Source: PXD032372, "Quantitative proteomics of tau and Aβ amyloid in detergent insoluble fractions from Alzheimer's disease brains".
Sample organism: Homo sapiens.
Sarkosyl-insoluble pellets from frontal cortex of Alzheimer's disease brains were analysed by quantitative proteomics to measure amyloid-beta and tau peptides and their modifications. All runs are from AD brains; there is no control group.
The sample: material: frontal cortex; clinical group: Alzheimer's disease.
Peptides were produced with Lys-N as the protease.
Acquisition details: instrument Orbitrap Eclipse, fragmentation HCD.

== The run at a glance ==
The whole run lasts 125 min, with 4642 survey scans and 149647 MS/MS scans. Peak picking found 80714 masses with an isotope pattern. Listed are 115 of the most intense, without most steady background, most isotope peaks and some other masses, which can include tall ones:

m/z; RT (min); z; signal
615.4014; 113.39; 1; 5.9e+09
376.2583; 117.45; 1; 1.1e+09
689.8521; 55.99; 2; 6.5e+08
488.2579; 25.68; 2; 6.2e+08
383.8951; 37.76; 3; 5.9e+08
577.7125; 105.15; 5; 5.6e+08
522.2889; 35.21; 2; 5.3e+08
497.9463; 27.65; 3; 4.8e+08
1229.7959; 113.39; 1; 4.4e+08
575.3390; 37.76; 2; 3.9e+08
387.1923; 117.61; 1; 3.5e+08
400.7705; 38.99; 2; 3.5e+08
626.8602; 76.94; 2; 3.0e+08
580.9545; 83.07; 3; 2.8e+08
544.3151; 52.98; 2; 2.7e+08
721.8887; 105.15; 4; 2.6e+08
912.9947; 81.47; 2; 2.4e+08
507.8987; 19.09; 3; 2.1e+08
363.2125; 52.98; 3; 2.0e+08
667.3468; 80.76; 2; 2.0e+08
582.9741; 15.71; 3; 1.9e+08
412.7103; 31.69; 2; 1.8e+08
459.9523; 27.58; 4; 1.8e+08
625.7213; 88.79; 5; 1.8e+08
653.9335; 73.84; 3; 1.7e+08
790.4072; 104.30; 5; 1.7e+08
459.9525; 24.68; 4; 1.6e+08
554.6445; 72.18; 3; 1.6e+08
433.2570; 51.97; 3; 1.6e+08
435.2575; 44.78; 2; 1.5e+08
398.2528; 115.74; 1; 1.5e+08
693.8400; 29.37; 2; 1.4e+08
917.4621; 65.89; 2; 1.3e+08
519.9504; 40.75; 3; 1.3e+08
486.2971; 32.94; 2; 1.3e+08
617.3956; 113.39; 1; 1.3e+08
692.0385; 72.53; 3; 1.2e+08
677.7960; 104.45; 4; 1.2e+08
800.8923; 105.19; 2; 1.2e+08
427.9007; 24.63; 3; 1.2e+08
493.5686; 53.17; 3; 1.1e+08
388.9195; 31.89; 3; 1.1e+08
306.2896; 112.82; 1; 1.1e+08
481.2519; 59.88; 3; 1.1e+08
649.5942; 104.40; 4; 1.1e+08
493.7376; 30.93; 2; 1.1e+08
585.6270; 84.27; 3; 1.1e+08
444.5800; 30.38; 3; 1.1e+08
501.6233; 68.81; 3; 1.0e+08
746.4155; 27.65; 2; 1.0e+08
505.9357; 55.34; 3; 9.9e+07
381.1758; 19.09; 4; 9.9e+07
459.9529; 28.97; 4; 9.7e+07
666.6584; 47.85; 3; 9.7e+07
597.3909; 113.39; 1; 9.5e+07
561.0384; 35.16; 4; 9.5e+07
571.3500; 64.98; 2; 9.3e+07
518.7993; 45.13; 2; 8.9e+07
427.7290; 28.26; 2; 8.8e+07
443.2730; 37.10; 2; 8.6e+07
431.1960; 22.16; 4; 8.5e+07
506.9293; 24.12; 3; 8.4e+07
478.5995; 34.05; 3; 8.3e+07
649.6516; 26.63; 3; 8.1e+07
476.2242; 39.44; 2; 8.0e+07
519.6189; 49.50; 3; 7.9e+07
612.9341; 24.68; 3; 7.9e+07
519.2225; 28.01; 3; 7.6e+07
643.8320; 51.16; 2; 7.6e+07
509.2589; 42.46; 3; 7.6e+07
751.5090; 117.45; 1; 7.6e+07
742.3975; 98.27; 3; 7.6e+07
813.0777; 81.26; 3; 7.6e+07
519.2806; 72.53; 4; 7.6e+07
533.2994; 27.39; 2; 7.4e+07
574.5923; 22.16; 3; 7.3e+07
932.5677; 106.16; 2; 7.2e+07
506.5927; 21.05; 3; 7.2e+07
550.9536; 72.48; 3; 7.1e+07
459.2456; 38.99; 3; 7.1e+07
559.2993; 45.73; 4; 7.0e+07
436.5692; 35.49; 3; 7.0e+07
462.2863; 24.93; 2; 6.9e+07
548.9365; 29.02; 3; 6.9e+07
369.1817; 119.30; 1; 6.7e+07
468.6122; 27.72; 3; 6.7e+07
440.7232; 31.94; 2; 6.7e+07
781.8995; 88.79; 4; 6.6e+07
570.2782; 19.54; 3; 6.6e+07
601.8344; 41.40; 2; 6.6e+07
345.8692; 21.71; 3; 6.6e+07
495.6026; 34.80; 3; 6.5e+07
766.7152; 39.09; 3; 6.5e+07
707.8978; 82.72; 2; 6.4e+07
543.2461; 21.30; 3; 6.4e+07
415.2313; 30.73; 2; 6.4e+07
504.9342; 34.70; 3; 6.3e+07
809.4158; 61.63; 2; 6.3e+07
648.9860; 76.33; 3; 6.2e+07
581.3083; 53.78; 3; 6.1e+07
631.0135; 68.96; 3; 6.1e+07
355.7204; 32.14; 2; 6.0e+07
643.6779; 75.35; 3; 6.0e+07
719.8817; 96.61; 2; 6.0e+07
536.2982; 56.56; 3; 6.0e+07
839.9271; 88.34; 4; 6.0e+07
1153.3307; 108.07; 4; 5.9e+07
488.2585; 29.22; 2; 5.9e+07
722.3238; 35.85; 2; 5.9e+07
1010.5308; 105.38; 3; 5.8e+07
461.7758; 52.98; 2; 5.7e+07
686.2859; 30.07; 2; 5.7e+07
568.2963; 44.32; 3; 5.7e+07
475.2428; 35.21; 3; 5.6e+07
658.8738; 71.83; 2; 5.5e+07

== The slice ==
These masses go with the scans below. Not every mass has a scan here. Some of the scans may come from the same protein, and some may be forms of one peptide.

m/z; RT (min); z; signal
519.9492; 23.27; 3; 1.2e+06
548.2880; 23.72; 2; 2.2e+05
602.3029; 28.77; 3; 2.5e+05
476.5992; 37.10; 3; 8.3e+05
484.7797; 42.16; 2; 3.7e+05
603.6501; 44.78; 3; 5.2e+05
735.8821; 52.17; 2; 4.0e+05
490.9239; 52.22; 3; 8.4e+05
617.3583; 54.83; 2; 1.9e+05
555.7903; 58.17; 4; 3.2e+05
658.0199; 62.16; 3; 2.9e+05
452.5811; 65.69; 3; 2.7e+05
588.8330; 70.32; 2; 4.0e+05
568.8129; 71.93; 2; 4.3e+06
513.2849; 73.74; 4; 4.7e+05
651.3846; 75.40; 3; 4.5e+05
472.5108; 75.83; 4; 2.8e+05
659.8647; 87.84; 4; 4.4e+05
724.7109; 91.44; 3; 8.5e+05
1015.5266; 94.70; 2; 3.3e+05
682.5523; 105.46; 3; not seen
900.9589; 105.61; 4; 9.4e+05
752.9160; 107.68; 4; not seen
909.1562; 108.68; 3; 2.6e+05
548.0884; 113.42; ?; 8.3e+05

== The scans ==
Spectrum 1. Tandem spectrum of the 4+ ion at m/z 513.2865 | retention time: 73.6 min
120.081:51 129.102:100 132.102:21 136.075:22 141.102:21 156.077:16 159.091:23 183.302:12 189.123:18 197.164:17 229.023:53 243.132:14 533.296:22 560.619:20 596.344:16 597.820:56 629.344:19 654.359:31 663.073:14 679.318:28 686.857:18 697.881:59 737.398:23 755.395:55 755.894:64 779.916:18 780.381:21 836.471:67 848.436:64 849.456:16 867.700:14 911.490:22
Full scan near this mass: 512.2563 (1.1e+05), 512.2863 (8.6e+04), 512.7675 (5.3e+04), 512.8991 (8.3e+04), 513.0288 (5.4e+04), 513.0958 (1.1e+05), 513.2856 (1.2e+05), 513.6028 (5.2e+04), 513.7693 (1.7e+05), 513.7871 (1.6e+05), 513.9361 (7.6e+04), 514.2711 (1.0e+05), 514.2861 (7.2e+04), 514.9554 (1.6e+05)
Best candidate: KLIWDSLEERIINRQH (90%)
From: Dystonin (DST, Q03001)
Ions assigned: 156.077 [y1] | 159.091 [imm(W)] | 533.296 [y8 2+] | 597.820 [y9 2+] | 654.359 [y10 2+] | 697.881 [y11 2+] | 755.395 [y12 2+] | 755.894 [y12 2+ isotope] | 848.436 [y13 2+]

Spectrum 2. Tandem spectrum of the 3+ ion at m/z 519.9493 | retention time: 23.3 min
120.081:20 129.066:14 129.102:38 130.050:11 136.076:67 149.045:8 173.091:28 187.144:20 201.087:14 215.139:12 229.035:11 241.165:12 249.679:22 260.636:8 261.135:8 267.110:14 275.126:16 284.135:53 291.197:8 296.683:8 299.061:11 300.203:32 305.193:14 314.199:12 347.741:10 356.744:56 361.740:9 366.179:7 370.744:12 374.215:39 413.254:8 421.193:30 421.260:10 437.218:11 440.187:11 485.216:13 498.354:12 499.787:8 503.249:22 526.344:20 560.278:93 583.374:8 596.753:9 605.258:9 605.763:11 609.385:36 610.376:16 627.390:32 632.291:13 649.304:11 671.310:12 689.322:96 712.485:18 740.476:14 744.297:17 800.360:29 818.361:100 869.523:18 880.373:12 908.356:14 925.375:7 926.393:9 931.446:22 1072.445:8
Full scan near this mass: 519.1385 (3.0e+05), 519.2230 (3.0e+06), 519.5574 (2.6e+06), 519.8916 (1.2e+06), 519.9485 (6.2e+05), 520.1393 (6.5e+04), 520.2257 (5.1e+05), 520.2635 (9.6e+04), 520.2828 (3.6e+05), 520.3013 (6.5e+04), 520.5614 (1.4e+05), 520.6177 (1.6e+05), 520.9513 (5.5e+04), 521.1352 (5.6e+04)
Best candidate: KRQITIEEGEQRA (99%)
From: Ras-related protein Rab-6B (RAB6B, Q9NRW1)
Ions assigned: 187.144 [int(IT-CO)] | 215.139 [int(IT)] | 305.193 [b5-H2O 2+] | 314.199 [b5 2+] | 361.740 [b6-H2O 2+] | 370.744 [b6 2+] | 374.215 [y3] | 413.254 [b3] | 498.354 [a4] | 499.787 [b8 2+] | 503.249 [y4] | 526.344 [b4] | 560.278 [y5] | 609.385 [b5-H2O] | 610.376 [b5-NH3] | 627.390 [b5] | 671.310 [y6-H2O] | 689.322 [y6] | 712.485 [a6] | 740.476 [b6] | 800.360 [y7-H2O] | 818.361 [y7] | 869.523 [b7] | 931.446 [y8]

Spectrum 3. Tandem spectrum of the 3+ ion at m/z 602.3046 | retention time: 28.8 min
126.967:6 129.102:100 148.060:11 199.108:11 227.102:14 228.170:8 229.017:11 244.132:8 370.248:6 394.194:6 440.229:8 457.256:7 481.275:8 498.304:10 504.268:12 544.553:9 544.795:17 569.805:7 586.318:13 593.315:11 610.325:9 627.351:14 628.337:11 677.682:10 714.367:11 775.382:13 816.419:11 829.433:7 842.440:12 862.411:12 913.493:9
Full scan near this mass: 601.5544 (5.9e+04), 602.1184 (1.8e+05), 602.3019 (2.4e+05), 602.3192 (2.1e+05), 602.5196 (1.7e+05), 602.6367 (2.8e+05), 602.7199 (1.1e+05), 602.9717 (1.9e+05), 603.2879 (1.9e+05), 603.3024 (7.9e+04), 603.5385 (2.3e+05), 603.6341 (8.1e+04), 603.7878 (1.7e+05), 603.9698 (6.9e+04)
Best candidate: KQLQESQTSGDVKVEE (99%)
From: Dystonin (DST, Q03001)
Ions assigned: 148.060 [y1] | 370.248 [b3] | 481.275 [b4-NH3] | 498.304 [b4] | 504.268 [y4] | 586.318 [y5-NH3] | 610.325 [b5-NH3] | 627.351 [b5] | 714.367 [b6] | 775.382 [y7] | 829.433 [b15 2+] | 842.440 [b7] | 862.411 [y8]

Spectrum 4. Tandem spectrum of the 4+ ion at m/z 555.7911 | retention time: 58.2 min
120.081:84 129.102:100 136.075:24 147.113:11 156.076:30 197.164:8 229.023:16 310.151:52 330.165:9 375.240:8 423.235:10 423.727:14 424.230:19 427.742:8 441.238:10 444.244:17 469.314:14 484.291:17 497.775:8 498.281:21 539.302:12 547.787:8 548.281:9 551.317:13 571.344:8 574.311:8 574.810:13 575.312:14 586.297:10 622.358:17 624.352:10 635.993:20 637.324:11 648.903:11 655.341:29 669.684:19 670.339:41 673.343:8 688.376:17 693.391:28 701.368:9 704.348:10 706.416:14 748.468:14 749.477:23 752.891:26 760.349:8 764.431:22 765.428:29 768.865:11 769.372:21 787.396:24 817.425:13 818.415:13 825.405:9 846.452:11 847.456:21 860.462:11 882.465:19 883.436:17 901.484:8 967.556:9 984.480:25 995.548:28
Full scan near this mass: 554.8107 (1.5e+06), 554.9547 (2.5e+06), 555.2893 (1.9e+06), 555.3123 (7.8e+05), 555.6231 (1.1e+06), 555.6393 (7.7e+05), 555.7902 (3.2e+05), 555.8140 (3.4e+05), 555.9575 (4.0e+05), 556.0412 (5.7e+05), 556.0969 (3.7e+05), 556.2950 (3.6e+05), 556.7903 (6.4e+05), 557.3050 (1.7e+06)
Best candidate: KLTDIINNDHENVKYLPGH (90%)
From: Glycerol-3-phosphate dehydrogenase 1-like protein (GPD1L, Q8N335)
Ions assigned: 136.075 [imm(Y)] | 156.076 [y1] | 310.151 [y3] | 423.235 [y4] | 441.238 [b4-NH3] | 571.344 [b5] | 586.297 [y5] | 704.348 [b12 2+] | 760.349 [y13-NH3 2+] | 768.865 [y13 2+] | 825.405 [y14 2+]

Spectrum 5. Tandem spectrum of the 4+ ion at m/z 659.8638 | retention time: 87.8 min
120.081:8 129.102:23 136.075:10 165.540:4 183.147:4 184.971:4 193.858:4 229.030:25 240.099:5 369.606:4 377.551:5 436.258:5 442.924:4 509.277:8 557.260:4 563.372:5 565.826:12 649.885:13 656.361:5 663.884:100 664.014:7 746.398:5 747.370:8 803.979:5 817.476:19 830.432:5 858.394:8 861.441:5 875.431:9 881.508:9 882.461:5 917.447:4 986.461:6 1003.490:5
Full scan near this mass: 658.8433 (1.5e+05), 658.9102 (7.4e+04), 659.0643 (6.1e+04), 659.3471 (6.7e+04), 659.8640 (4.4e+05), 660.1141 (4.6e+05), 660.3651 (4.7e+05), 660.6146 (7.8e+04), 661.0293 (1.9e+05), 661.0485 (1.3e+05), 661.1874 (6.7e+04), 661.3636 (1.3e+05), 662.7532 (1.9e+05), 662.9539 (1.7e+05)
Best candidate: KAHQDALPRLPVPPLQQSLDHYL (90%)
From: Carnitine O-acetyltransferase (CRAT, P43155)
Ions assigned: 136.075 [imm(Y)] | 377.551 [b10 3+] | 436.258 [int(PPLQ)] | 442.924 [b12 3+] | 509.277 [b9 2+] | 565.826 [b10 2+] | 663.884 [b12 2+] | 746.398 [b7-H2O] | 747.370 [y6] | 817.476 [b15 2+] | 858.394 [y7-NH3] | 861.441 [b8] | 875.431 [y7] | 881.508 [b16 2+] | 986.461 [y8-NH3] | 1003.490 [y8]

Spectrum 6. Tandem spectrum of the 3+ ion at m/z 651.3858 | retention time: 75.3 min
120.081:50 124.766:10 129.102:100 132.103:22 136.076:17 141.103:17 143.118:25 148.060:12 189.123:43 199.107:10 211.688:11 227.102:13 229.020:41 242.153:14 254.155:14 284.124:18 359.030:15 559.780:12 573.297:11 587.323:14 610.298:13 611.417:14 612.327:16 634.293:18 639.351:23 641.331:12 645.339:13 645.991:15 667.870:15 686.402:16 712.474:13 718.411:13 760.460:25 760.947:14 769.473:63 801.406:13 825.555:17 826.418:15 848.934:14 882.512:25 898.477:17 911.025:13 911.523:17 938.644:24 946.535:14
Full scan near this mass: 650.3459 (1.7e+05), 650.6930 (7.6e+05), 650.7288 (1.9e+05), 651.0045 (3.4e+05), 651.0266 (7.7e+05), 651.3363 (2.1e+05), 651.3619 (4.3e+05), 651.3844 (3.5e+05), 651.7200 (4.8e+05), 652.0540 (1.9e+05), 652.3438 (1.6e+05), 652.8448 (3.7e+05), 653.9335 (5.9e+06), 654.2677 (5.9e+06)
Best candidate: KKALGITLIKGIDEGPEGL (90%)
From: Glycerol-3-phosphate dehydrogenase 1-like protein (GPD1L, Q8N335)
Ions assigned: 129.102 [b2 2+] | 132.103 [y1] | 189.123 [y2] | 199.107 [int(PE-CO)] | 227.102 [int(PE)] | 284.124 [int(EGP)] | 611.417 [b6] | 612.327 [y12-NH3 2+] | 712.474 [b7] | 760.460 [b15-H2O 2+] | 760.947 [b15-NH3 2+] | 769.473 [b15 2+] | 825.555 [b8] | 882.512 [b17 2+] | 911.025 [b18 2+] | 911.523 [b18 2+ isotope] | 938.644 [b9]

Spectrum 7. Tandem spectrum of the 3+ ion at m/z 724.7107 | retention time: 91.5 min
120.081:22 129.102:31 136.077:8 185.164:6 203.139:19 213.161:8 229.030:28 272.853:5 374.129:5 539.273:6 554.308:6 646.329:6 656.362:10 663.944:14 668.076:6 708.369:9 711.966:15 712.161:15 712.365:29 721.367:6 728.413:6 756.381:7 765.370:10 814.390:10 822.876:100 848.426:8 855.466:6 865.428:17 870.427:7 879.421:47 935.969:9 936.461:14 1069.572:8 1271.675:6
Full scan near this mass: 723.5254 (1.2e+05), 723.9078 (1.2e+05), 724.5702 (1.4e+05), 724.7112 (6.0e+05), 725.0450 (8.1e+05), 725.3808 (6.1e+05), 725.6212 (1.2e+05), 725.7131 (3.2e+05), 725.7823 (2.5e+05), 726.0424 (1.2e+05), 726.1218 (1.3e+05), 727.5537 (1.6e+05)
Best candidate: KLDAEVAKWDDSGNDIIVLA (90%)
From: Catenin alpha-2 (CTNNA2, P26232)
Ions assigned: 185.164 [int(IV-CO)] | 203.139 [y2] | 213.161 [int(IV)] | 374.129 [int(DSGN)] | 656.362 [b6] | 765.370 [b14 2+] | 822.876 [b15 2+] | 870.427 [b16-H2O 2+] | 879.421 [b16 2+] | 935.969 [b17 2+]

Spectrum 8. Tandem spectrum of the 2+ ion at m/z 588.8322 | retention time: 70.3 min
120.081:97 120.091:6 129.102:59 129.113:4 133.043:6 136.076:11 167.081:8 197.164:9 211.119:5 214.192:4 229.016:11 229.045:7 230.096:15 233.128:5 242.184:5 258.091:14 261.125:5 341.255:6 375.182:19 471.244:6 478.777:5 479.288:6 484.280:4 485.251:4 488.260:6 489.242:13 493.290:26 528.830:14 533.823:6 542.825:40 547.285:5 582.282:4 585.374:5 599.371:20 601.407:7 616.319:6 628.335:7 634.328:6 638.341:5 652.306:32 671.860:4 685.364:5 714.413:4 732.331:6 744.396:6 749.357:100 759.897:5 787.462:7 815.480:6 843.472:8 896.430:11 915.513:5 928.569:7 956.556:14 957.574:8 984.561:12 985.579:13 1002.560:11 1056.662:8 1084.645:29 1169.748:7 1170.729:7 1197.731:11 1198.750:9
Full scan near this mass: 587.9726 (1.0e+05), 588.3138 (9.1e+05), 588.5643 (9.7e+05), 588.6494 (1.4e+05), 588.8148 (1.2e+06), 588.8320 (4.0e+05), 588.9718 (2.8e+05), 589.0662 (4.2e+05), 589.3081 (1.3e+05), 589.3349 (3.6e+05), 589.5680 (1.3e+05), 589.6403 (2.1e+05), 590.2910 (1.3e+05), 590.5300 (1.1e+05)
Best candidate: KLVFLGEQSVG (98%)
From: Ras-related protein Rab-6B (RAB6B, Q9NRW1) (or a close relative)
Ions assigned: 120.081 [imm(F)] | 214.192 [a2] | 242.184 [b2] | 341.255 [b3] | 601.407 [b5] | 787.462 [b7] | 915.513 [b8] | 984.561 [b9-H2O] | 1002.560 [b9]
Probably co-isolated: KIASASRVTAVIPC[Carbamidomethyl]FPYARQD (4+), giving 489.242 [y4] | 652.306 [y5] | 749.357 [y6] | 985.579 [b10] | 1084.645 [b11] | 1197.731 [b12]

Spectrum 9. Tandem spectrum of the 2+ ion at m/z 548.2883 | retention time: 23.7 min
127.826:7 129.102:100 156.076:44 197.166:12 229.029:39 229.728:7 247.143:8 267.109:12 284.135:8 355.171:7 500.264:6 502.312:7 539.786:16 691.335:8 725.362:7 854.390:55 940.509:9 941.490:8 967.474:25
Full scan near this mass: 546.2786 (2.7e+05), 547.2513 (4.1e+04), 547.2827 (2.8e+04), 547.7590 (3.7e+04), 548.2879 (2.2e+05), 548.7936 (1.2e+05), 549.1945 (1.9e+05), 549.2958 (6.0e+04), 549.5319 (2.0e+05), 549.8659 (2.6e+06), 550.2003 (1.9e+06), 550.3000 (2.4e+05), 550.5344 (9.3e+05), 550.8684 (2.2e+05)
Best candidate: KLEEQIAQH (90%)
From: Dystonin (DST, Q03001)
Ions assigned: 156.076 [y1] | 267.109 [y2-NH3] | 284.135 [y2] | 355.171 [y3] | 500.264 [b4] | 539.786 [p-NH3 2+] | 725.362 [y6] | 854.390 [y7] | 940.509 [b8] | 967.474 [y8]

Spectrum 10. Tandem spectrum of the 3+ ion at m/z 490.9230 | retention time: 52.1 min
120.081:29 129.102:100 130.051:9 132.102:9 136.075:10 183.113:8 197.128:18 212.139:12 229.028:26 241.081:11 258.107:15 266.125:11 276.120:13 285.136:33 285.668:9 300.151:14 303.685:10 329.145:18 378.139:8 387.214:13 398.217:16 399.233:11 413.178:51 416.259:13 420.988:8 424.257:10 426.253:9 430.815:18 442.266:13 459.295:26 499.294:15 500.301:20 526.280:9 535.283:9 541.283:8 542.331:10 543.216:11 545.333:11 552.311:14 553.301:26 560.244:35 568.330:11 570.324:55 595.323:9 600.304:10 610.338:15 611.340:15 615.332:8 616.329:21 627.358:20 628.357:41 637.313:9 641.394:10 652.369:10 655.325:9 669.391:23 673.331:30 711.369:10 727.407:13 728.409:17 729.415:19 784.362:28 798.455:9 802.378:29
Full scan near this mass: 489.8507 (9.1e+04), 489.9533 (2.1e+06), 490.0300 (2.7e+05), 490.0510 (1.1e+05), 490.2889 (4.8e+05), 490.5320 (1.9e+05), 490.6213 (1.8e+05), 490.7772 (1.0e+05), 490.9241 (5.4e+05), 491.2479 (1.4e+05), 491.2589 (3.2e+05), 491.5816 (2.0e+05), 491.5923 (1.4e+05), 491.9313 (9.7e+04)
Best candidate: KIAEQVEIFHQE (99%)
From: Catenin alpha-2 (CTNNA2, P26232)
Ions assigned: 120.081 [imm(F)] | 130.051 [y1-H2O] | 258.107 [y2-H2O] | 276.120 [y2] | 285.668 [b5 2+] | 329.145 [int(AEQ)] | 398.217 [int(IFH)] | 413.178 [y3] | 424.257 [b4-H2O] | 442.266 [b4] | 526.280 [int(IFHQ)] | 542.331 [a5] | 543.216 [y4-NH3] | 552.311 [b5-H2O] | 553.301 [b5-NH3] | 560.244 [y4] | 570.324 [b5] | 641.394 [a6] | 652.369 [b6-NH3] | 655.325 [y5-H2O] | 669.391 [b6] | 673.331 [y5] | 784.362 [y6-H2O] | 802.378 [y6]

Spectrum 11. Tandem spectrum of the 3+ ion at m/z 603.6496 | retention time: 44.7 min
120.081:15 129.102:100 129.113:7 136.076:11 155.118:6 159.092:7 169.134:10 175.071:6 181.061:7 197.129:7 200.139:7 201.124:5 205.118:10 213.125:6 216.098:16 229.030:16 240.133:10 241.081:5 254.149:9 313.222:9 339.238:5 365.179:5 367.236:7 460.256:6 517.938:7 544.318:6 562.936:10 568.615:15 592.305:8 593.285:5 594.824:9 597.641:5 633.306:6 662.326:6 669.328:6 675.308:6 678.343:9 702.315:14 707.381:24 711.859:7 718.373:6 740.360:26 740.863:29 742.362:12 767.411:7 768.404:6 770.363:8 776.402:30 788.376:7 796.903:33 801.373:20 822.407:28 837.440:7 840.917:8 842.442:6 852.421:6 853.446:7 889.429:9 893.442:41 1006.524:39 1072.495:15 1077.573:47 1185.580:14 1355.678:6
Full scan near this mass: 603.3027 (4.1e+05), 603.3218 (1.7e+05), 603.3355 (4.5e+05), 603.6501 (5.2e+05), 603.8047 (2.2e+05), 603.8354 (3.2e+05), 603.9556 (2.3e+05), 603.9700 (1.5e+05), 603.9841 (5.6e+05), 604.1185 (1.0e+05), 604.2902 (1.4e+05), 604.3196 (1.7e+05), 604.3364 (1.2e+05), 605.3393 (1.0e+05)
Best candidate: KEPVGILTSNHRNSWA (99%)
From: Carnitine O-acetyltransferase (CRAT, P43155)
Ions assigned: 129.113 [imm(R)] | 159.092 [imm(W)] | 240.133 [b2-H2O] | 517.938 [y14 3+] | 593.285 [y10 2+] | 597.641 [p-H2O 3+] | 633.306 [y5] | 669.328 [y12-H2O 2+] | 678.343 [y12 2+] | 767.411 [b14 2+] | 770.363 [y6] | 776.402 [y14 2+] | 840.917 [y15 2+] | 1072.495 [y9] | 1185.580 [y10] | 1355.678 [y12]
Probably co-isolated: KALADYIRQQ (2+), giving 200.139 [b2] | 313.222 [b3] | 544.318 [y4] | 707.381 [y5] | 822.407 [y6] | 893.442 [y7] | 1006.524 [y8] | 1077.573 [y9]

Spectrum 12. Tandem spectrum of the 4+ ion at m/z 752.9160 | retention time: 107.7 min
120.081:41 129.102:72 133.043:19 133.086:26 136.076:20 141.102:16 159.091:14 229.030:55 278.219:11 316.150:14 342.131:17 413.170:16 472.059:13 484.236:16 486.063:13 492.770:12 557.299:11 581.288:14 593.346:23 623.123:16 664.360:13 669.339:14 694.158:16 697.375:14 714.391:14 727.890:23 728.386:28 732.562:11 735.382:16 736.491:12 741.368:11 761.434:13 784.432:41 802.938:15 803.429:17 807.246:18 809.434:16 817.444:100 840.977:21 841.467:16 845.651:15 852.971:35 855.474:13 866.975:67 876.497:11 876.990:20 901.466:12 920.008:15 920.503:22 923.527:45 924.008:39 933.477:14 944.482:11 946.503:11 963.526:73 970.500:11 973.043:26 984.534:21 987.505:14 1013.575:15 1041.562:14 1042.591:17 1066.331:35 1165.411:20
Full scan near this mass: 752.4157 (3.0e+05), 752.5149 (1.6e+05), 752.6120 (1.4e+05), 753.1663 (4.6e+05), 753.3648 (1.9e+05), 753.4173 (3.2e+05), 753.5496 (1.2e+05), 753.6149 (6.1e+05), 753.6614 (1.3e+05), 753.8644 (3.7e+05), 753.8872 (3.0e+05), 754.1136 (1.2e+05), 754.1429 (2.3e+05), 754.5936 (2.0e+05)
Best candidate: KALLDSLNEVSSALLELVPWRAREGLE (90%)
From: Dystonin (DST, Q03001)
Ions assigned: 159.091 [imm(W)] | 492.770 [b9 2+] | 557.299 [y9 2+] | 727.890 [y12 2+] | 728.386 [y12 2+ isotope] | 784.432 [y13 2+] | 840.977 [y14 2+] | 876.497 [y15 2+] | 920.008 [y16 2+] | 920.503 [y16 2+ isotope] | 963.526 [y17 2+] | 984.534 [b9]

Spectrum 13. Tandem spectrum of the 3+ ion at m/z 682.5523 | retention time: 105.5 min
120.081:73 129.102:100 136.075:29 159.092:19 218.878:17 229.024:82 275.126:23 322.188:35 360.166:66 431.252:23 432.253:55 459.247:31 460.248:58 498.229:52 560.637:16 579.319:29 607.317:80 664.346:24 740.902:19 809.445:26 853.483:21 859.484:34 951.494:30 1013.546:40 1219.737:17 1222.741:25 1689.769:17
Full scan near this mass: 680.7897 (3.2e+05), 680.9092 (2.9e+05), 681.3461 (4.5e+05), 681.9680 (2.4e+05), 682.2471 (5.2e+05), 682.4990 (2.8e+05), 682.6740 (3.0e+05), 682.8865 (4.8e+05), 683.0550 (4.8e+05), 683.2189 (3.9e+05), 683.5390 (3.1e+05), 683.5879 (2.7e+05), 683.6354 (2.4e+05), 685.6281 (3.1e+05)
Best candidate: unidentified

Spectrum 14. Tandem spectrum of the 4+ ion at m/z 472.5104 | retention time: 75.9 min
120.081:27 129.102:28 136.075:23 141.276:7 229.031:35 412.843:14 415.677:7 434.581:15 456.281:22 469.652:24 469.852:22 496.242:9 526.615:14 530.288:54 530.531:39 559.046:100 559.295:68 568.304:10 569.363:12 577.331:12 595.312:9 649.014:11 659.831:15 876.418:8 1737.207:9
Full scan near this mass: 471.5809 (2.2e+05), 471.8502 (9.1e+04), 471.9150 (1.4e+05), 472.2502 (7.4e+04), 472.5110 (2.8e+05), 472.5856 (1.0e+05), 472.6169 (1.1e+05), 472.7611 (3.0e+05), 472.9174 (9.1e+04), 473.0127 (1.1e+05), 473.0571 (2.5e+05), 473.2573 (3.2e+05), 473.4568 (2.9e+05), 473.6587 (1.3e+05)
Best candidate: KLDVLESLIKDHKDFS (90%)
From: Dystonin (DST, Q03001)
Ions assigned: 120.081 [imm(F)] | 456.281 [b4] | 496.242 [y4] | 569.363 [b5] | 595.312 [y10 2+] | 659.831 [y11 2+] | 876.418 [y7]

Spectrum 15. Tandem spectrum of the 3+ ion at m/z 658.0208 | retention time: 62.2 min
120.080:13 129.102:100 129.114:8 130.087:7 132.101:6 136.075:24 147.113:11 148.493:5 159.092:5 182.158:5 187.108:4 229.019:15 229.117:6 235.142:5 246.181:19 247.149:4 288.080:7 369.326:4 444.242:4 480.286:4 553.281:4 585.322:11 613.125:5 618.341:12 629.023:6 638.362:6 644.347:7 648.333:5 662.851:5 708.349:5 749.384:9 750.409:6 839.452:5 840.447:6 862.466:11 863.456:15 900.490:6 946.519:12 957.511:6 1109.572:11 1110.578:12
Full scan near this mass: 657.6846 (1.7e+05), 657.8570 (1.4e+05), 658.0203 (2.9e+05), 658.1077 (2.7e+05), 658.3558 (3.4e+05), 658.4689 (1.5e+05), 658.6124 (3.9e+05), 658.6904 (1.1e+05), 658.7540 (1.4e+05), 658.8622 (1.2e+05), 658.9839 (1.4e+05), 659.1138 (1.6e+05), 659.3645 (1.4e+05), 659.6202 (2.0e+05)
Best candidate: KYVAADTLYSQIKEDVK picked at isotope +1 (99%)
From: Dystonin (DST, Q03001)
Ions assigned: 129.102 [y1-H2O] | 130.087 [y1-NH3] | 136.075 [imm(Y)] | 147.113 [y1] | 246.181 [y2] | 618.341 [y5] | 648.333 [b6] | 749.384 [b7] | 840.447 [y15 2+] | 862.466 [b8] | 946.519 [y8] | 1109.572 [y9] | 1110.578 [y9 isotope]

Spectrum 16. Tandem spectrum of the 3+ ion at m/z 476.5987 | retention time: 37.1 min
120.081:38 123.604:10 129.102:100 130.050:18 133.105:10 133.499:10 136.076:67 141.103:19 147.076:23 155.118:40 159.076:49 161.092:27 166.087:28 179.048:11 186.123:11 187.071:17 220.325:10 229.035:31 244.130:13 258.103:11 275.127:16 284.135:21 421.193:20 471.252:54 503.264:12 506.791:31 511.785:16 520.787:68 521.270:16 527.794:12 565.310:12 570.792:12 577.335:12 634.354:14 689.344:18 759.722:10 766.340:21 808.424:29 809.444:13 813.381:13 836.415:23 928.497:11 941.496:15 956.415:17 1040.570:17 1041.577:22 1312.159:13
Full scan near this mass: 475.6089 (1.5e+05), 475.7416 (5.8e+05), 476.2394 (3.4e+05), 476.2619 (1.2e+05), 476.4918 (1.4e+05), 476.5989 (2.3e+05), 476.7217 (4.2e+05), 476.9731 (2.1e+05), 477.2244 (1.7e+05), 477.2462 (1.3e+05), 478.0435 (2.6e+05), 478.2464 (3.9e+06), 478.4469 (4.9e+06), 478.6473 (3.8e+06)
Best candidate: KGPLKNTSDVINAA (90%)
From: Catenin alpha-2 (CTNNA2, P26232)
Ions assigned: 161.092 [y2] | 186.123 [b2] | 471.252 [b9 2+] | 511.785 [b10-H2O 2+] | 520.787 [b10 2+] | 577.335 [b11 2+] | 634.354 [b12 2+] | 689.344 [y7] | 809.444 [b8-NH3] | 941.496 [b9] | 1040.570 [b10] | 1041.577 [b10 isotope]

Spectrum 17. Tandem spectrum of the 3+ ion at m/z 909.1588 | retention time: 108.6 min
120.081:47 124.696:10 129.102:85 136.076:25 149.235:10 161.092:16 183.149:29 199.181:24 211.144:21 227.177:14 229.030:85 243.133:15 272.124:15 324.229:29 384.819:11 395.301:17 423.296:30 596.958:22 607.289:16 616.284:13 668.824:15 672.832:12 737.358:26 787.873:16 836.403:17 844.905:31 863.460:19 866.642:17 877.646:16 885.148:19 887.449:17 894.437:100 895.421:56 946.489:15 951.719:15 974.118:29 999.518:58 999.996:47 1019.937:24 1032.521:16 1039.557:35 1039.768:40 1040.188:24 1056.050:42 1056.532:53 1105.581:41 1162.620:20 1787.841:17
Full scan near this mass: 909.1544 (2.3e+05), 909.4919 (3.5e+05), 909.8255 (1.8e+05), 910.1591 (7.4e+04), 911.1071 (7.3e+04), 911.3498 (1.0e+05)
Best candidate: KAVMDHISDSFLETNVPLLVLIEAA (90%)
From: Catenin alpha-2 (CTNNA2, P26232)
Ions assigned: 120.081 [imm(F)] | 161.092 [y2] | 272.124 [y3-H2O] | 324.229 [int(PLL)] | 423.296 [int(VPLL)] | 607.289 [b11-H2O 2+] | 616.284 [b11 2+] | 672.832 [b12 2+] | 737.358 [b13 2+] | 787.873 [b14 2+] | 836.403 [b15-NH3 2+] | 844.905 [b15 2+] | 894.437 [b16 2+] | 999.518 [b18 2+] | 1056.050 [b19 2+] | 1105.581 [b20 2+] | 1787.841 [b16]

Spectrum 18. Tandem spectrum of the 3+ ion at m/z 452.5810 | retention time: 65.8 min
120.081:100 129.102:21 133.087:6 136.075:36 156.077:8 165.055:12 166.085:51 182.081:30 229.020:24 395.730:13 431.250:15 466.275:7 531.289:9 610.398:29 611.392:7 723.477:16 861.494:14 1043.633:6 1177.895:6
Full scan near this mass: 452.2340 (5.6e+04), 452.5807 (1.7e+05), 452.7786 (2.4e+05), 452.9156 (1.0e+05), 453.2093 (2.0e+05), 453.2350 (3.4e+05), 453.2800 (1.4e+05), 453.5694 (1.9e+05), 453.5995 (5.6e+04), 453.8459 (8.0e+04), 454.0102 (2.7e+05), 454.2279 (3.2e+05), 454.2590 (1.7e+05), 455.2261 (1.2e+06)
Best candidate: KHISPVQALSEF (90%)
From: Catenin alpha-2 (CTNNA2, P26232)
Ions assigned: 120.081 [imm(F)] | 166.085 [y1] | 395.730 [b7 2+] | 431.250 [b8 2+] | 466.275 [b4] | 861.494 [b8]

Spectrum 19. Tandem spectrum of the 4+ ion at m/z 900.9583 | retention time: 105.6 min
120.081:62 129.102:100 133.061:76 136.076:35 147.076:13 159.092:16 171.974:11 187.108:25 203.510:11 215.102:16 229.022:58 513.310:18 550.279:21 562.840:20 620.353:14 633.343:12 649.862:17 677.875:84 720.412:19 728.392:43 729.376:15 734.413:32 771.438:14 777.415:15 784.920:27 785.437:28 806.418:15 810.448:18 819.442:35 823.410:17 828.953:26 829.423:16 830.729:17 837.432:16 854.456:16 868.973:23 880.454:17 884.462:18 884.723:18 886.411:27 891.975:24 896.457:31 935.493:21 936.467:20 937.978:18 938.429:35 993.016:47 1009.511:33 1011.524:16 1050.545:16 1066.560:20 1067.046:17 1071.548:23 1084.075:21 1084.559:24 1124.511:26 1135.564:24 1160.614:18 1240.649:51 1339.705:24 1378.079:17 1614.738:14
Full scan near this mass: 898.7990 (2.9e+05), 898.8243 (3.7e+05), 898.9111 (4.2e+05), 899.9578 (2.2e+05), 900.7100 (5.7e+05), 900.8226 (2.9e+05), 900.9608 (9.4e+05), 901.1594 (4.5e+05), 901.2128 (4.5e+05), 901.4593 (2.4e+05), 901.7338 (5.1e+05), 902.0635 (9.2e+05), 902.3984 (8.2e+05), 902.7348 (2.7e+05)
Best candidate: KQVRVLTEAVDDITSVDDFLSVSENHILEDVN picked at isotope +1 (90%)
From: Catenin alpha-2 (CTNNA2, P26232)
Ions assigned: 120.081 [b2-H2O 2+] | 133.061 [y1] | 215.102 [y2-NH3] | 513.310 [b9 2+] | 562.840 [b10 2+] | 620.353 [b11 2+] | 677.875 [b12 2+] | 734.413 [b13 2+] | 819.442 [b15-H2O 2+] | 868.973 [b16-H2O 2+] | 896.457 [p-NH3 4+] | 935.493 [b17 2+] | 993.016 [b18 2+] | 1066.560 [b19 2+]

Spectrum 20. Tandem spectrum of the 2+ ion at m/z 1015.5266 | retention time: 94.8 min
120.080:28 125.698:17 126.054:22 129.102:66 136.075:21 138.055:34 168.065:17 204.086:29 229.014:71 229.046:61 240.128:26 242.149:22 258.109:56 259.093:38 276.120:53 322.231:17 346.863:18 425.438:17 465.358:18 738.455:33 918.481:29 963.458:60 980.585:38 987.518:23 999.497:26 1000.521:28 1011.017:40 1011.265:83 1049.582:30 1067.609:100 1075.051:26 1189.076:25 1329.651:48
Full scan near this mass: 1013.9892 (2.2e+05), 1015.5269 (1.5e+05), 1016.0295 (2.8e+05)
Best candidate: KTGPQLLELSPGEGFSIQE (60%)
From: Dystonin (DST, Q03001), if the peptide is right
Ions assigned: 120.080 [imm(F)] | 258.109 [y2-H2O] | 259.093 [y2-NH3] | 276.120 [y2] | 738.455 [b7] | 963.458 [y9] | 980.585 [b9] | 1067.609 [b10]

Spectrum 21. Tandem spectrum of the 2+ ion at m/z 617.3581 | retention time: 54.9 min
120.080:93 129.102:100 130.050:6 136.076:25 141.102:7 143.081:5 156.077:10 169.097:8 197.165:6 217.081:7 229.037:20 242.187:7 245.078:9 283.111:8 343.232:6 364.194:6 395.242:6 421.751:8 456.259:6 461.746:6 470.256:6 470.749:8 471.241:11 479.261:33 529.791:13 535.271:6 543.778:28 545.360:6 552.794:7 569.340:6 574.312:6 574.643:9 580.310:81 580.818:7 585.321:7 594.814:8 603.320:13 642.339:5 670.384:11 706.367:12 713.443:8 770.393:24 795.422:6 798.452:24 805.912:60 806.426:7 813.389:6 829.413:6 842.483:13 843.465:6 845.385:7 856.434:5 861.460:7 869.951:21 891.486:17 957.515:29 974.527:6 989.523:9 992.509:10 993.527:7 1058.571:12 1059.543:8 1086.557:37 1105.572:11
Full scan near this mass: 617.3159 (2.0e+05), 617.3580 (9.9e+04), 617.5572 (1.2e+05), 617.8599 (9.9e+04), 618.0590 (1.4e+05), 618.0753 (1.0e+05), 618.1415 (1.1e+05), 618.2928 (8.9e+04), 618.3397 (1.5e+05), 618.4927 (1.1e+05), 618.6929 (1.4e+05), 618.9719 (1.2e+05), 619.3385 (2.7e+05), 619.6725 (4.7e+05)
Best candidate: KLTPEYLELK (30%)
From: Erlin-1 (ERLIN1, O75477), if the peptide is right
Ions assigned: 129.102 [y1-H2O] | 136.076 [imm(Y)] | 242.187 [b2] | 343.232 [b3] | 569.340 [b5] | 891.486 [y7] | 974.527 [b8]

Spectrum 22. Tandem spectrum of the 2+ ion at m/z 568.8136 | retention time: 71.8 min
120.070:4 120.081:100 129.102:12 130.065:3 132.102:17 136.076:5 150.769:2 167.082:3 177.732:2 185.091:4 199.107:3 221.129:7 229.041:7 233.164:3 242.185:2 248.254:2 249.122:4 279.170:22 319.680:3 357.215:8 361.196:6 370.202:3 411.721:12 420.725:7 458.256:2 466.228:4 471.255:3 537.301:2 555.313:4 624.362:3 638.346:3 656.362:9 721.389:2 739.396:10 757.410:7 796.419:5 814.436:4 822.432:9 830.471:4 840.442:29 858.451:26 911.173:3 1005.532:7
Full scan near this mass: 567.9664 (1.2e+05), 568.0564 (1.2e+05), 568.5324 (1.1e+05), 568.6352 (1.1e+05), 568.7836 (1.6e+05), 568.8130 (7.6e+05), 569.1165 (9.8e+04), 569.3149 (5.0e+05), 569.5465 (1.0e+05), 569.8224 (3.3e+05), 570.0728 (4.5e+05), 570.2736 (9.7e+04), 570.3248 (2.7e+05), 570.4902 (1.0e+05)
Best candidate: KLDPTTTTFL (99%)
From: Protein NDRG4 (NDRG4, Q9ULP0)
Ions assigned: 120.081 [imm(F)] | 132.102 [y1] | 199.107 [int(PT)] | 221.129 [int(TF-CO)] | 242.185 [b2] | 249.122 [int(TF)] | 279.170 [y2] | 319.680 [b6-H2O 2+] | 357.215 [b3] | 370.202 [b7-H2O 2+] | 420.725 [b8-H2O 2+] | 537.301 [b5-H2O] | 555.313 [b5] | 638.346 [b6-H2O] | 656.362 [b6] | 739.396 [b7-H2O] | 757.410 [b7] | 840.442 [b8-H2O] | 858.451 [b8] | 1005.532 [b9]

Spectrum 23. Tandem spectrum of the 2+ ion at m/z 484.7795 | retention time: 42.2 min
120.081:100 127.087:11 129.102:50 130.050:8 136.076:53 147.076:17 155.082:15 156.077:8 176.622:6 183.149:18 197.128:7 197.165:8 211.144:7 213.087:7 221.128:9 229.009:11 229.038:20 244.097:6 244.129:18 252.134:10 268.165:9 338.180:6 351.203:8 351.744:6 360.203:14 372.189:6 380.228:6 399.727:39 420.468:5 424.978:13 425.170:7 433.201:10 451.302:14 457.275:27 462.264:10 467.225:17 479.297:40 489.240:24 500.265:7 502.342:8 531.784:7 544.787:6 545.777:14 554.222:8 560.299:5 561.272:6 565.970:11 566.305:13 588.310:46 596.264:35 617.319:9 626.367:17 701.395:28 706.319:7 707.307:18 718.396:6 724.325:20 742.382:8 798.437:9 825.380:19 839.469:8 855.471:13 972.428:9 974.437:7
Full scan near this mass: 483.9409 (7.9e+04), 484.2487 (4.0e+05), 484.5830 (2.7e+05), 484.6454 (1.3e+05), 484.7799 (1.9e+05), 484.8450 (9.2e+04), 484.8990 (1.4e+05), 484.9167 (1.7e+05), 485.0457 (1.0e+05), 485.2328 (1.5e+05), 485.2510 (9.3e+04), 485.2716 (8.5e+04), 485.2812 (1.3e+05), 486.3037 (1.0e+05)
Best candidate: no reliable match
A peptide near this m/z would explain some peaks: KGPPVFTQEERY (3+), giving 338.180 [y2] | 380.228 [b4] | 467.225 [y3] | 479.297 [b5] | 596.264 [y4] | 626.367 [b6] | 724.325 [y5] | 855.471 [b8]

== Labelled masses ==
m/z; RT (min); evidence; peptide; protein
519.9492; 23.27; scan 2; KRQITIEEGEQRA; RAB6B
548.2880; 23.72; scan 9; KLEEQIAQH; DST
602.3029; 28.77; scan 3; KQLQESQTSGDVKVEE; DST
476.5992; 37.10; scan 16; KGPLKNTSDVINAA; CTNNA2
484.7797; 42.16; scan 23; no label; -
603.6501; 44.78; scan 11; KEPVGILTSNHRNSWA; CRAT
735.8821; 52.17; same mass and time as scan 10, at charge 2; KIAEQVEIFHQE; CTNNA2
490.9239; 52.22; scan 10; KIAEQVEIFHQE; CTNNA2
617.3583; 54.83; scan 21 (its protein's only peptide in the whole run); KLTPEYLELK (only a guess); ERLIN1, if the peptide is right (rests on one peptide)
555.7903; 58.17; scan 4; KLTDIINNDHENVKYLPGH; GPD1L
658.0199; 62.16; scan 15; KYVAADTLYSQIKEDVK picked at isotope +1; DST
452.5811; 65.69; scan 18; KHISPVQALSEF; CTNNA2
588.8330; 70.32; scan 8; KLVFLGEQSVG; RAB6B (or a close relative)
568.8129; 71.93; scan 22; KLDPTTTTFL; NDRG4
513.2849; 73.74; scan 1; KLIWDSLEERIINRQH; DST
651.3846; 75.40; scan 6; KKALGITLIKGIDEGPEGL; GPD1L
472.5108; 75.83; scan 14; KLDVLESLIKDHKDFS; DST
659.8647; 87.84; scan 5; KAHQDALPRLPVPPLQQSLDHYL; CRAT
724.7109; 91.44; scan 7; KLDAEVAKWDDSGNDIIVLA; CTNNA2
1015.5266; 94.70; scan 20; KTGPQLLELSPGEGFSIQE (uncertain); DST, if the peptide is right
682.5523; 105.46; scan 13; no label; -
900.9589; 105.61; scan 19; KQVRVLTEAVDDITSVDDFLSVSENHILEDVN picked at isotope +1; CTNNA2
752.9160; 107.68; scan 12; KALLDSLNEVSSALLELVPWRAREGLE; DST
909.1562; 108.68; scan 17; KAVMDHISDSFLETNVPLLVLIEAA; CTNNA2
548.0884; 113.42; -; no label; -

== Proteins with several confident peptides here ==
- Scans 1, 3, 9, 12, 14 and 15: 6 peptides of Dystonin (DST, Q03001). These scans cover residues 1534-1549, 4878-4893, 5536-5544, 5773-5799, 6018-6034 and 6355-6370 of its 7570 residues. Scan 20 may belong here too.
- Scans 2 and 8: 2 peptides of Ras-related protein Rab-6B (RAB6B, Q9NRW1). These scans cover residues 15-25 and 133-145 of its 208 residues. 1 of the peptides could also come from a close relative.
- Scans 4 and 6: 2 peptides of Glycerol-3-phosphate dehydrogenase 1-like protein (GPD1L, Q8N335). These scans cover residues 51-69 and 113-131 of its 351 residues.
- Scans 5 and 11: 2 peptides of Carnitine O-acetyltransferase (CRAT, P43155). These scans cover residues 29-51 and 245-260 of its 626 residues.
- Scans 7, 10, 16, 17, 18 and 19: 6 peptides of Catenin alpha-2 (CTNNA2, P26232). These scans cover residues 382-406, 491-522, 682-693, 696-715, 732-745 and 936-947 of its 953 residues.